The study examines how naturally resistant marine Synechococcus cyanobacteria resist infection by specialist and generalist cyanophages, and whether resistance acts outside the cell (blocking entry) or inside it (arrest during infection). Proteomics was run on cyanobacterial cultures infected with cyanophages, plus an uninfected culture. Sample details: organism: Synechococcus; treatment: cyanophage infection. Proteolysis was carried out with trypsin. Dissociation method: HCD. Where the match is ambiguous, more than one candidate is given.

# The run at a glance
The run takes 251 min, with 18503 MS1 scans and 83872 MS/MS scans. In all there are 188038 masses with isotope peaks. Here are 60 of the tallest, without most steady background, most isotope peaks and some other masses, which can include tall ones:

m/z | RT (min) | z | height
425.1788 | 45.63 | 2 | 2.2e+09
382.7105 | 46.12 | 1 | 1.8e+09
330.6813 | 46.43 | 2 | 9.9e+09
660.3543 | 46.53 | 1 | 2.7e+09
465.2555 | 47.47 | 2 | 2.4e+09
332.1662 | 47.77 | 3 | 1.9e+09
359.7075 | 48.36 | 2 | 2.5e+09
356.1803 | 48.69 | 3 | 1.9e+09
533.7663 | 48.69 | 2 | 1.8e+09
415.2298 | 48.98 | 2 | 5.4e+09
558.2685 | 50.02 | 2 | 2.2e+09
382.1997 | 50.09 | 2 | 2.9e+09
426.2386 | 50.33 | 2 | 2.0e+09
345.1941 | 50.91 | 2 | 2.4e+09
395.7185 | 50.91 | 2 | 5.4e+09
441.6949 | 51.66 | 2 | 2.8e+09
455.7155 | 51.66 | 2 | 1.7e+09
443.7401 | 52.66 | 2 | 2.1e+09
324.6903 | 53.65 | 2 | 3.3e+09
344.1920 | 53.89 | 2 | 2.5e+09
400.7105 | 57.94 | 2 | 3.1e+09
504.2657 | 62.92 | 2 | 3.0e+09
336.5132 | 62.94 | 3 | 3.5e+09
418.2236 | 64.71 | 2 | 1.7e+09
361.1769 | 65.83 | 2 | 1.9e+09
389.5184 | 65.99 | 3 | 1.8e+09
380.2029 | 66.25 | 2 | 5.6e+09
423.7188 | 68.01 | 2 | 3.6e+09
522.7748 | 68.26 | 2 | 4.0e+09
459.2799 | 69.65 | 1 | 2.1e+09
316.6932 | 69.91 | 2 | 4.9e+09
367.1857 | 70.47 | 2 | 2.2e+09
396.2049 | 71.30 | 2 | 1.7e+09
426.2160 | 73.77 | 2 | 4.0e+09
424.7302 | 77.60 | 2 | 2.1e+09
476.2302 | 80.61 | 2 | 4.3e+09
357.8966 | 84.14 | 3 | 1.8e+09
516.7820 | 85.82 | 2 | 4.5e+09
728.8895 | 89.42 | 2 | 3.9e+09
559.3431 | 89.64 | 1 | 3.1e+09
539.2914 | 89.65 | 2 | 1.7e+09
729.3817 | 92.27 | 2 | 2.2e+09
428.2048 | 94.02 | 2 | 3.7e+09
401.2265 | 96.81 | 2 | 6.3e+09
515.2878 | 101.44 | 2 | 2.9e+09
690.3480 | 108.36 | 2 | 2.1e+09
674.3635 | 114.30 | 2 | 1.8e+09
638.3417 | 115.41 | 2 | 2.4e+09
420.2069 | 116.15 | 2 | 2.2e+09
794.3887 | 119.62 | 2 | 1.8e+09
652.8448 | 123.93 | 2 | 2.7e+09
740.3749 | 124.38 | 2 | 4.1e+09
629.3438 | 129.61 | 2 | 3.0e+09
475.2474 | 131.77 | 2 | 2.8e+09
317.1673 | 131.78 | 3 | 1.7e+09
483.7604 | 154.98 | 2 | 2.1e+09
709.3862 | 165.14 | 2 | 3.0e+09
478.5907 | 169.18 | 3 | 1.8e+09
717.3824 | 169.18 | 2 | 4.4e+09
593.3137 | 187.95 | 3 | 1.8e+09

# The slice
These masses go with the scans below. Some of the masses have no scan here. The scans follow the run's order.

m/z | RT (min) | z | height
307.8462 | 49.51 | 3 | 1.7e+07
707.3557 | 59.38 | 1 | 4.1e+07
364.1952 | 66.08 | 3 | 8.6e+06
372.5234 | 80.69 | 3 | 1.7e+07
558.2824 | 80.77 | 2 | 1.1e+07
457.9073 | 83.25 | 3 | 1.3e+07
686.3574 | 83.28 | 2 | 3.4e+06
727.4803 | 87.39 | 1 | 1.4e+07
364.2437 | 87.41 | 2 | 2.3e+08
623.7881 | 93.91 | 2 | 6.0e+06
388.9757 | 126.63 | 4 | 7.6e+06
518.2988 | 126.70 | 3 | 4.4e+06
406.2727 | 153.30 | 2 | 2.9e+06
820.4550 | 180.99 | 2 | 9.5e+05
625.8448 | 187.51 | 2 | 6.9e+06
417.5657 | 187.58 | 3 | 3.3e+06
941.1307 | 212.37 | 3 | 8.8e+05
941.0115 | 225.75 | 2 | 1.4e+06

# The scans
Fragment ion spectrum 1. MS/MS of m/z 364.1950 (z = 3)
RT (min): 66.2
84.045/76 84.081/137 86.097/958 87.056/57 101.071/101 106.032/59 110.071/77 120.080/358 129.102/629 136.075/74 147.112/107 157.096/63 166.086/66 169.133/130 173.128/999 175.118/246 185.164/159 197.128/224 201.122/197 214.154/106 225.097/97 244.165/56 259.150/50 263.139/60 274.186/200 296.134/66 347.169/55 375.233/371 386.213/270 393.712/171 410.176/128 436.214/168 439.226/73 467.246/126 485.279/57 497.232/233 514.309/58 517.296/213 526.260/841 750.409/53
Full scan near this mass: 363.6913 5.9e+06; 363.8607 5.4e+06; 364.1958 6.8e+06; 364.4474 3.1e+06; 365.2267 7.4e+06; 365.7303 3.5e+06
Candidate sequences:
1. GVFGSQKPGGR isolated at M+1 (confidence 70%)
Matched peaks:
84.045/76(imm Q-NH3) 84.081/137(imm K-NH3) 86.097/958(unassigned) 87.056/57(unassigned) 101.071/101(imm Q) 106.032/59(unassigned) 110.071/77(unassigned) 120.080/358(imm F) 129.102/629(a2+) 136.075/74(unassigned) 147.112/107(unassigned) 157.096/63(b2+) 166.086/66(unassigned) 169.133/130(unassigned) 173.128/999(unassigned) 175.118/246(y1+) 185.164/159(unassigned) 197.128/224(unassigned) 201.122/197(unassigned) 214.154/106(unassigned) 225.097/97(unassigned) 244.165/56(unassigned) 259.150/50(unassigned) 263.139/60(unassigned) 274.186/200(unassigned) 296.134/66(unassigned) 347.169/55(unassigned) 375.233/371(unassigned) 386.213/270(y4+) 393.712/171(y8++) 410.176/128(unassigned) 436.214/168(unassigned) 439.226/73(unassigned) 467.246/126(y9++) 485.279/57(unassigned) 497.232/233(unassigned) 514.309/58(y5+) 517.296/213(unassigned) 526.260/841(unassigned) 750.409/53(unassigned)

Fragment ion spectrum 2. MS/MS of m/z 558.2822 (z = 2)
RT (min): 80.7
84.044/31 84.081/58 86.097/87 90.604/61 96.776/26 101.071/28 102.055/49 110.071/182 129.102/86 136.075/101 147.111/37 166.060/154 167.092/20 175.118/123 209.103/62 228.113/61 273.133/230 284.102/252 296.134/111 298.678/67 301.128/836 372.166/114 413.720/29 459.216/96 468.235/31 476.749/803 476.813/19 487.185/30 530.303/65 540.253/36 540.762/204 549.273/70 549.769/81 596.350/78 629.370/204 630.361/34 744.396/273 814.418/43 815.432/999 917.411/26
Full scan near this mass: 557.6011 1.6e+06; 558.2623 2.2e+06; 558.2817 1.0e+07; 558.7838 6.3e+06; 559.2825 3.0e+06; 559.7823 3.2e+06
Candidate sequences:
1. YHADVNLQR (confidence 99%)
Matched peaks:
84.044/31(imm Q-NH3) 84.081/58(unassigned) 86.097/87(imm L/I) 90.604/61(unassigned) 96.776/26(unassigned) 101.071/28(imm Q) 102.055/49(unassigned) 110.071/182(imm H) 129.102/86(unassigned) 136.075/101(imm Y) 147.111/37(unassigned) 166.060/154(unassigned) 167.092/20(unassigned) 175.118/123(y1+) 209.103/62(internal HA) 228.113/61(unassigned) 273.133/230(a2+) 284.102/252(unassigned) 296.134/111(unassigned) 298.678/67(unassigned) 301.128/836(b2+) 372.166/114(b3+) 413.720/29(unassigned) 459.216/96(unassigned) 468.235/31(y8-NH3++) 476.749/803(y8++) 476.813/19(unassigned) 487.185/30(unassigned) 530.303/65(y4+) 540.253/36(unassigned) 540.762/204(unassigned) 549.273/70(p-H2O++) 549.769/81(p-NH3++) 596.350/78(unassigned) 629.370/204(y5+) 630.361/34(unassigned) 744.396/273(y6+) 814.418/43(unassigned) 815.432/999(y7+) 917.411/26(unassigned)

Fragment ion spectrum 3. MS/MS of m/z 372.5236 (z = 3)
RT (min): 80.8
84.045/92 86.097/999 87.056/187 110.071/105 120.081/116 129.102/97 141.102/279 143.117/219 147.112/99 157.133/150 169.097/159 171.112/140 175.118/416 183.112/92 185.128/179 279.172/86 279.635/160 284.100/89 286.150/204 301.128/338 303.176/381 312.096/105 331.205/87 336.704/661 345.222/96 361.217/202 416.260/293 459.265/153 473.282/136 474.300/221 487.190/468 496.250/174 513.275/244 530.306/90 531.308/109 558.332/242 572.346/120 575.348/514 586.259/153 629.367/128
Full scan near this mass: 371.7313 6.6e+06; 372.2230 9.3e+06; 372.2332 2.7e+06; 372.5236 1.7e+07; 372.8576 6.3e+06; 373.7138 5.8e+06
Same neutral mass as scan 2, in a different charge state and at about the same time. Recurring here: that scan's b2+, y1+, y4+ and y5+.
Candidate sequences:
1. YHADVNLQR (confidence 99%)
Matched peaks:
84.045/92(imm Q-NH3) 86.097/999(imm L/I) 87.056/187(imm N) 110.071/105(imm H) 120.081/116(unassigned) 129.102/97(unassigned) 141.102/279(unassigned) 143.117/219(unassigned) 147.112/99(unassigned) 157.133/150(unassigned) 169.097/159(unassigned) 171.112/140(unassigned) 175.118/416(y1+) 183.112/92(unassigned) 185.128/179(unassigned) 279.172/86(unassigned) 279.635/160(unassigned) 284.100/89(unassigned) 286.150/204(y2-NH3+) 301.128/338(b2+) 303.176/381(y2+) 312.096/105(unassigned) 331.205/87(unassigned) 336.704/661(unassigned) 345.222/96(unassigned) 361.217/202(unassigned) 416.260/293(y3+) 459.265/153(unassigned) 473.282/136(unassigned) 474.300/221(unassigned) 487.190/468(b4+) 496.250/174(unassigned) 513.275/244(y4-NH3+) 530.306/90(y4+) 531.308/109(unassigned) 558.332/242(unassigned) 572.346/120(unassigned) 575.348/514(unassigned) 586.259/153(b5+) 629.367/128(y5+)

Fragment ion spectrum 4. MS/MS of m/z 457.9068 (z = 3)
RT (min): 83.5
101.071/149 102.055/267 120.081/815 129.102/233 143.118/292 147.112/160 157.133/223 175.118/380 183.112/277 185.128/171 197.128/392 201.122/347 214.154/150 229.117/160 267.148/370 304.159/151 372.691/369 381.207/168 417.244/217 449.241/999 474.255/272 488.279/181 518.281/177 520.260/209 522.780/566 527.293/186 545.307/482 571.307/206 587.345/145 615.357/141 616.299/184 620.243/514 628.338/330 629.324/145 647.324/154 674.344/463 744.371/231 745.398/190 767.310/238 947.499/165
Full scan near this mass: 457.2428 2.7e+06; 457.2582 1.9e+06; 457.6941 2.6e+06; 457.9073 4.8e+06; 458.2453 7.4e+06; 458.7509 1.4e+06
Candidate sequences:
1. ALRGETPELEEK (confidence 99%)
Matched peaks:
101.071/149(unassigned) 102.055/267(imm E) 120.081/815(unassigned) 129.102/233(y1-H2O+) 143.118/292(unassigned) 147.112/160(y1+) 157.133/223(a2+) 175.118/380(unassigned) 183.112/277(unassigned) 185.128/171(b2+) 197.128/392(unassigned) 201.122/347(unassigned) 214.154/150(unassigned) 229.117/160(unassigned) 267.148/370(unassigned) 304.159/151(unassigned) 372.691/369(y6++) 381.207/168(unassigned) 417.244/217(unassigned) 449.241/999(unassigned) 474.255/272(unassigned) 488.279/181(unassigned) 518.281/177(y4+) 520.260/209(unassigned) 522.780/566(unassigned) 527.293/186(b5+) 545.307/482(unassigned) 571.307/206(unassigned) 587.345/145(unassigned) 615.357/141(unassigned) 616.299/184(unassigned) 620.243/514(unassigned) 628.338/330(b6+) 629.324/145(unassigned) 647.324/154(y5+) 674.344/463(unassigned) 744.371/231(y6+) 745.398/190(unassigned) 767.310/238(unassigned) 947.499/165(unassigned)

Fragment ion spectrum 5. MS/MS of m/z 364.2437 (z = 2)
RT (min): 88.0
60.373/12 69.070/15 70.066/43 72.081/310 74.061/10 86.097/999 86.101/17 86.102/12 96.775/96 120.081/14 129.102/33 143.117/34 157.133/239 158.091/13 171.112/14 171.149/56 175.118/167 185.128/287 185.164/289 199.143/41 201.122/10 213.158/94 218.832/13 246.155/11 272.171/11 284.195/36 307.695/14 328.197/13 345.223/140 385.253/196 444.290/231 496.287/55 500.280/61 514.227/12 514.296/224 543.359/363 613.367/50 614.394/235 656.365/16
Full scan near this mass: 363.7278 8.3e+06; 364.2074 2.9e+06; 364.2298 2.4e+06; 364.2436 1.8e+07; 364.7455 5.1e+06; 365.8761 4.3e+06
Candidate sequences:
1. IAVVVAR (confidence 99%)
Matched peaks:
60.373/12(unassigned) 69.070/15(unassigned) 70.066/43(unassigned) 72.081/310(imm V) 74.061/10(unassigned) 86.097/999(imm L/I) 86.101/17(unassigned) 86.102/12(unassigned) 96.775/96(unassigned) 120.081/14(unassigned) 129.102/33(unassigned) 143.117/34(internal AV-CO) 157.133/239(a2+) 158.091/13(y1-NH3+) 171.112/14(internal AV) 171.149/56(internal VV-CO) 175.118/167(y1+) 185.128/287(b2+) 185.164/289(unassigned) 199.143/41(internal VV) 201.122/10(unassigned) 213.158/94(unassigned) 218.832/13(unassigned) 246.155/11(y2+) 272.171/11(unassigned) 284.195/36(b3+) 307.695/14(unassigned) 328.197/13(y3-NH3+) 345.223/140(y3+) 385.253/196(unassigned) 444.290/231(y4+) 496.287/55(unassigned) 500.280/61(unassigned) 514.227/12(unassigned) 514.296/224(unassigned) 543.359/363(y5+) 613.367/50(unassigned) 614.394/235(y6+) 656.365/16(unassigned)

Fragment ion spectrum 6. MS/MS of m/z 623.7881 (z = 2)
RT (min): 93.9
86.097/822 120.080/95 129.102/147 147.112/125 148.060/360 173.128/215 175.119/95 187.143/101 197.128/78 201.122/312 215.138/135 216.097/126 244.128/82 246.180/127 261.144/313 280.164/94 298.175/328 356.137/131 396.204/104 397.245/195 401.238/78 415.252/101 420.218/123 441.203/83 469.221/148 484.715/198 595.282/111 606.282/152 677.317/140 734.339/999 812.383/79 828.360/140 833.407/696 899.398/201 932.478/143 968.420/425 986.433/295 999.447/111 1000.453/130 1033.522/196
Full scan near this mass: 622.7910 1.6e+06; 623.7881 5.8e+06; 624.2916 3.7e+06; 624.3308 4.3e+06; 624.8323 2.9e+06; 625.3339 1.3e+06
Candidate sequences:
1. MSHISTGGGASLE (confidence 99%)
Matched peaks:
86.097/822(imm L/I) 120.080/95(unassigned) 129.102/147(unassigned) 147.112/125(unassigned) 148.060/360(y1+) 173.128/215(unassigned) 175.119/95(unassigned) 187.143/101(unassigned) 197.128/78(unassigned) 201.122/312(unassigned) 215.138/135(unassigned) 216.097/126(internal TGG) 244.128/82(unassigned) 246.180/127(unassigned) 261.144/313(y2+) 280.164/94(unassigned) 298.175/328(unassigned) 356.137/131(b3+) 396.204/104(unassigned) 397.245/195(unassigned) 401.238/78(unassigned) 415.252/101(unassigned) 420.218/123(unassigned) 441.203/83(b10-H2O++) 469.221/148(b4+) 484.715/198(b11-H2O++) 595.282/111(unassigned) 606.282/152(unassigned) 677.317/140(unassigned) 734.339/999(unassigned) 812.383/79(unassigned) 828.360/140(b9+) 833.407/696(unassigned) 899.398/201(b10+) 932.478/143(unassigned) 968.420/425(b11-H2O+) 986.433/295(b11+) 999.447/111(unassigned) 1000.453/130(unassigned) 1033.522/196(unassigned)

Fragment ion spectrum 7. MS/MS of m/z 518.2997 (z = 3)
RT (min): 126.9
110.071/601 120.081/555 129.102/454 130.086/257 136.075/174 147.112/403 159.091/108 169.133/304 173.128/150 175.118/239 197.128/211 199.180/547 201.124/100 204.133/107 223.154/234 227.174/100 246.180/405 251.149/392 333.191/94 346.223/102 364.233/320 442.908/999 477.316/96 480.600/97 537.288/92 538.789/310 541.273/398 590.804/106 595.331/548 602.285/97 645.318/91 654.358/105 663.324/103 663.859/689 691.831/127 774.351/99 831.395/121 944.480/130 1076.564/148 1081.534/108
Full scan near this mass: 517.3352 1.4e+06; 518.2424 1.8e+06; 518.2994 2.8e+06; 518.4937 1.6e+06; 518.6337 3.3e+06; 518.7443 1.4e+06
Candidate sequences:
1. LIHLIYRPDGEVK (confidence 90%)
Matched peaks:
110.071/601(imm H) 120.081/555(unassigned) 129.102/454(y1-H2O+) 130.086/257(y1-NH3+) 136.075/174(imm Y) 147.112/403(y1+) 159.091/108(unassigned) 169.133/304(unassigned) 173.128/150(unassigned) 175.118/239(unassigned) 197.128/211(unassigned) 199.180/547(a2+) 201.124/100(unassigned) 204.133/107(unassigned) 223.154/234(internal IH-CO) 227.174/100(b2+) 246.180/405(y2+) 251.149/392(internal IH) 333.191/94(unassigned) 346.223/102(b3-H2O+) 364.233/320(b3+) 442.908/999(y11+++) 477.316/96(b4+) 480.600/97(y12+++) 537.288/92(unassigned) 538.789/310(y9++) 541.273/398(unassigned) 590.804/106(unassigned) 595.331/548(y10++) 602.285/97(unassigned) 645.318/91(unassigned) 654.358/105(b11++) 663.324/103(unassigned) 663.859/689(y11++) 691.831/127(unassigned) 774.351/99(unassigned) 831.395/121(unassigned) 944.480/130(unassigned) 1076.564/148(y9+) 1081.534/108(unassigned)

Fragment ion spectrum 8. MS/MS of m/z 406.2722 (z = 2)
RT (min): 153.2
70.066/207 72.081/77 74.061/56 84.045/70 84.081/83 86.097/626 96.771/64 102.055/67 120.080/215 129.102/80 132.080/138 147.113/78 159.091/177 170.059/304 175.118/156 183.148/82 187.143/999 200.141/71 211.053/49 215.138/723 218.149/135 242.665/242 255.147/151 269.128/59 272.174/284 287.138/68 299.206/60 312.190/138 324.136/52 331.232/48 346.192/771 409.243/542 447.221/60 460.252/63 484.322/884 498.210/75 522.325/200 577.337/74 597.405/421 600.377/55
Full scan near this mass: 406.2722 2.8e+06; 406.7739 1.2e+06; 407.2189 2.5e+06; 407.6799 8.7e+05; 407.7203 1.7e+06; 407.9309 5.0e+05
Candidate sequences:
1. TLLPVLR (confidence 90%)
Matched peaks:
70.066/207(imm P) 72.081/77(imm V) 74.061/56(a1+) 84.045/70(unassigned) 84.081/83(unassigned) 86.097/626(imm L/I) 96.771/64(unassigned) 102.055/67(unassigned) 120.080/215(unassigned) 129.102/80(unassigned) 132.080/138(unassigned) 147.113/78(unassigned) 159.091/177(unassigned) 170.059/304(unassigned) 175.118/156(y1+) 183.148/82(unassigned) 187.143/999(a2+) 200.141/71(unassigned) 211.053/49(unassigned) 215.138/723(b2+) 218.149/135(unassigned) 242.665/242(y4++) 255.147/151(unassigned) 269.128/59(unassigned) 272.174/284(unassigned) 287.138/68(unassigned) 299.206/60(y5++) 312.190/138(unassigned) 324.136/52(unassigned) 331.232/48(unassigned) 346.192/771(unassigned) 409.243/542(unassigned) 447.221/60(unassigned) 460.252/63(unassigned) 484.322/884(y4+) 498.210/75(unassigned) 522.325/200(unassigned) 577.337/74(unassigned) 597.405/421(y5+) 600.377/55(unassigned)

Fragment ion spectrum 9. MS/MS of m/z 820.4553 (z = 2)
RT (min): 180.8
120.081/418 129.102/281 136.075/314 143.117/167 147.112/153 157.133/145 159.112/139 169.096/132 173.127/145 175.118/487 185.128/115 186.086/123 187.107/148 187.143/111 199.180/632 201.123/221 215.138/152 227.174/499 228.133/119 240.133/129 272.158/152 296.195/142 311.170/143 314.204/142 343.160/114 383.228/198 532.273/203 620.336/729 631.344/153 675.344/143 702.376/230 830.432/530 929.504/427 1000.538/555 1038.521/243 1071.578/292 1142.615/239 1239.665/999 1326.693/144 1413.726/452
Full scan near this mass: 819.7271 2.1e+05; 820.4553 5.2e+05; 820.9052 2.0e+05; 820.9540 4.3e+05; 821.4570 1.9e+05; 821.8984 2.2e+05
Candidate sequences:
1. LLSSPAAAVQAVELDR (confidence 99%)
Matched peaks:
120.081/418(unassigned) 129.102/281(unassigned) 136.075/314(unassigned) 143.117/167(unassigned) 147.112/153(unassigned) 157.133/145(unassigned) 159.112/139(unassigned) 169.096/132(internal PA) 173.127/145(internal LS-CO) 175.118/487(y1+) 185.128/115(unassigned) 186.086/123(unassigned) 187.107/148(unassigned) 187.143/111(unassigned) 199.180/632(a2+) 201.123/221(internal LS) 215.138/152(unassigned) 227.174/499(b2+) 228.133/119(internal VQ) 240.133/129(internal PAA) 272.158/152(unassigned) 296.195/142(b3-H2O+) 311.170/143(internal PAAA) 314.204/142(b3+) 343.160/114(internal SSPA) 383.228/198(b4-H2O+) 532.273/203(y4+) 620.336/729(y12++) 631.344/153(y5+) 675.344/143(unassigned) 702.376/230(y6+) 830.432/530(y7+) 929.504/427(y8+) 1000.538/555(y9+) 1038.521/243(unassigned) 1071.578/292(y10+) 1142.615/239(y11+) 1239.665/999(y12+) 1326.693/144(y13+) 1413.726/452(y14+)

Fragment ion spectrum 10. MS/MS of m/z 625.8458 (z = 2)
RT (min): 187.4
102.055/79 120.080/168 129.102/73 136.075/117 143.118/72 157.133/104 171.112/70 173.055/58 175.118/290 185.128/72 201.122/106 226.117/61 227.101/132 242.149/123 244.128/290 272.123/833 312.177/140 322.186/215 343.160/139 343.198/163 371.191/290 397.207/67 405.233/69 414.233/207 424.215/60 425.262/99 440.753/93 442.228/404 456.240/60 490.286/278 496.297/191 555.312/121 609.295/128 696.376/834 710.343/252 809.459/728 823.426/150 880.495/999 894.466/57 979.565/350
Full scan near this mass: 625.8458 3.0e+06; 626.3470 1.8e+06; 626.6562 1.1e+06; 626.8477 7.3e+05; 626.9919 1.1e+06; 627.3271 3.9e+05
Candidate sequences:
1. N[+0.9840]GVVALAEALHR (confidence 98%)
Matched peaks:
102.055/79(imm E) 120.080/168(unassigned) 129.102/73(unassigned) 136.075/117(unassigned) 143.118/72(internal VA-CO) 157.133/104(internal AL-CO) 171.112/70(internal VA) 173.055/58(b2+) 175.118/290(y1+) 185.128/72(internal AL) 201.122/106(unassigned) 226.117/61(unassigned) 227.101/132(unassigned) 242.149/123(unassigned) 244.128/290(a3+) 272.123/833(b3+) 312.177/140(y2+) 322.186/215(internal ALH) 343.160/139(unassigned) 343.198/163(a4+) 371.191/290(b4+) 397.207/67(unassigned) 405.233/69(y7++) 414.233/207(a5+) 424.215/60(b5-H2O+) 425.262/99(y3+) 440.753/93(y8++) 442.228/404(b5+) 456.240/60(unassigned) 490.286/278(y9++) 496.297/191(y4+) 555.312/121(b6+) 609.295/128(unassigned) 696.376/834(y6+) 710.343/252(unassigned) 809.459/728(y7+) 823.426/150(unassigned) 880.495/999(y8+) 894.466/57(unassigned) 979.565/350(y9+)

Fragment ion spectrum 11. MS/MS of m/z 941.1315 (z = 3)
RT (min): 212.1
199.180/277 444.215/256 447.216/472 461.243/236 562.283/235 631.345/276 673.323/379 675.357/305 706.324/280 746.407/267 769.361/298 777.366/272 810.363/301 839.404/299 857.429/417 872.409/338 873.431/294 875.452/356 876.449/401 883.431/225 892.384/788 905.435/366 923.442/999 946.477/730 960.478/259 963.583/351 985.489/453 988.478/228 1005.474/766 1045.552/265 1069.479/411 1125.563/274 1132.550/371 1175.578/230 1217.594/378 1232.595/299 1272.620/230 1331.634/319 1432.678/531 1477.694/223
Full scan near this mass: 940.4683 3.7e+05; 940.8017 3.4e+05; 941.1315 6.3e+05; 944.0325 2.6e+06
Candidate sequences:
1. KQTGEDNVLFGTVTNGDVAEAIQDATK (confidence 99%)
Matched peaks:
199.180/277(unassigned) 444.215/256(unassigned) 447.216/472(unassigned) 461.243/236(unassigned) 562.283/235(y5+) 631.345/276(unassigned) 673.323/379(unassigned) 675.357/305(y6+) 706.324/280(unassigned) 746.407/267(y7+) 769.361/298(unassigned) 777.366/272(unassigned) 810.363/301(unassigned) 839.404/299(unassigned) 857.429/417(y8-H2O+) 872.409/338(b8+) 873.431/294(unassigned) 875.452/356(y8+) 876.449/401(unassigned) 883.431/225(unassigned) 892.384/788(unassigned) 905.435/366(unassigned) 923.442/999(unassigned) 946.477/730(y9+) 960.478/259(unassigned) 963.583/351(unassigned) 985.489/453(b9+) 988.478/228(unassigned) 1005.474/766(unassigned) 1045.552/265(y10+) 1069.479/411(unassigned) 1125.563/274(unassigned) 1132.550/371(b10+) 1175.578/230(unassigned) 1217.594/378(y12+) 1232.595/299(y24++) 1272.620/230(b12-H2O+) 1331.634/319(y13+) 1432.678/531(y14+) 1477.694/223(unassigned)

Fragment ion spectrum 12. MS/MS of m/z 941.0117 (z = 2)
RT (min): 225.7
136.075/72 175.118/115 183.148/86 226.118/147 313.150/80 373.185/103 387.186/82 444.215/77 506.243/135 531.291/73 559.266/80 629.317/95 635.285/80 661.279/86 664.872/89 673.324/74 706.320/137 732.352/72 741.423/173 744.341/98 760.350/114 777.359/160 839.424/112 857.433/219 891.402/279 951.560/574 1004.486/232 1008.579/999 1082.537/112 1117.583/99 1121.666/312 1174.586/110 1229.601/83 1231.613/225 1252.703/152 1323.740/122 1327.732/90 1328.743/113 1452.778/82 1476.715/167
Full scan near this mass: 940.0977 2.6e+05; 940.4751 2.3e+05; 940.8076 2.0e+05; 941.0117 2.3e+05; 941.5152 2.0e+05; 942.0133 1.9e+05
Candidate sequences:
1. VSEIEAMLGPLPLEVQR (confidence 99%)
Matched peaks:
136.075/72(unassigned) 175.118/115(y1+) 183.148/86(unassigned) 226.118/147(unassigned) 313.150/80(unassigned) 373.185/103(unassigned) 387.186/82(unassigned) 444.215/77(unassigned) 506.243/135(unassigned) 531.291/73(y4+) 559.266/80(unassigned) 629.317/95(b6+) 635.285/80(unassigned) 661.279/86(unassigned) 664.872/89(unassigned) 673.324/74(unassigned) 706.320/137(unassigned) 732.352/72(a7+) 741.423/173(y6+) 744.341/98(unassigned) 760.350/114(b7+) 777.359/160(unassigned) 839.424/112(unassigned) 857.433/219(unassigned) 891.402/279(unassigned) 951.560/574(y8+) 1004.486/232(unassigned) 1008.579/999(y9+) 1082.537/112(unassigned) 1117.583/99(unassigned) 1121.666/312(y10+) 1174.586/110(unassigned) 1229.601/83(unassigned) 1231.613/225(unassigned) 1252.703/152(y11+) 1323.740/122(y12+) 1327.732/90(unassigned) 1328.743/113(unassigned) 1452.778/82(y13+) 1476.715/167(unassigned)

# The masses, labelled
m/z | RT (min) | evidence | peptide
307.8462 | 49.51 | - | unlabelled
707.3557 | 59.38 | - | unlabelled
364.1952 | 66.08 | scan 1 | GVFGSQKPGGR isolated at M+1 (uncertain)
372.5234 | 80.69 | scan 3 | YHADVNLQR
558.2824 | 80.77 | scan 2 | YHADVNLQR
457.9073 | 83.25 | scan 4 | ALRGETPELEEK
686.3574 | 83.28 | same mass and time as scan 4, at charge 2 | ALRGETPELEEK
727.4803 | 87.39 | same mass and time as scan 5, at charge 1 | IAVVVAR
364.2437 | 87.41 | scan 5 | IAVVVAR
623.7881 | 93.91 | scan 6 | MSHISTGGGASLE
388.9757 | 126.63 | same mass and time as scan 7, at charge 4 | LIHLIYRPDGEVK
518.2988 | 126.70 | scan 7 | LIHLIYRPDGEVK
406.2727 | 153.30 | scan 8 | TLLPVLR
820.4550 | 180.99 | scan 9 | LLSSPAAAVQAVELDR
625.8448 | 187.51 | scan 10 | N[+0.9840]GVVALAEALHR
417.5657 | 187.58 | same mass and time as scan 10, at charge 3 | N[+0.9840]GVVALAEALHR
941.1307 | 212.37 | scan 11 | KQTGEDNVLFGTVTNGDVAEAIQDATK
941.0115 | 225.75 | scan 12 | VSEIEAMLGPLPLEVQR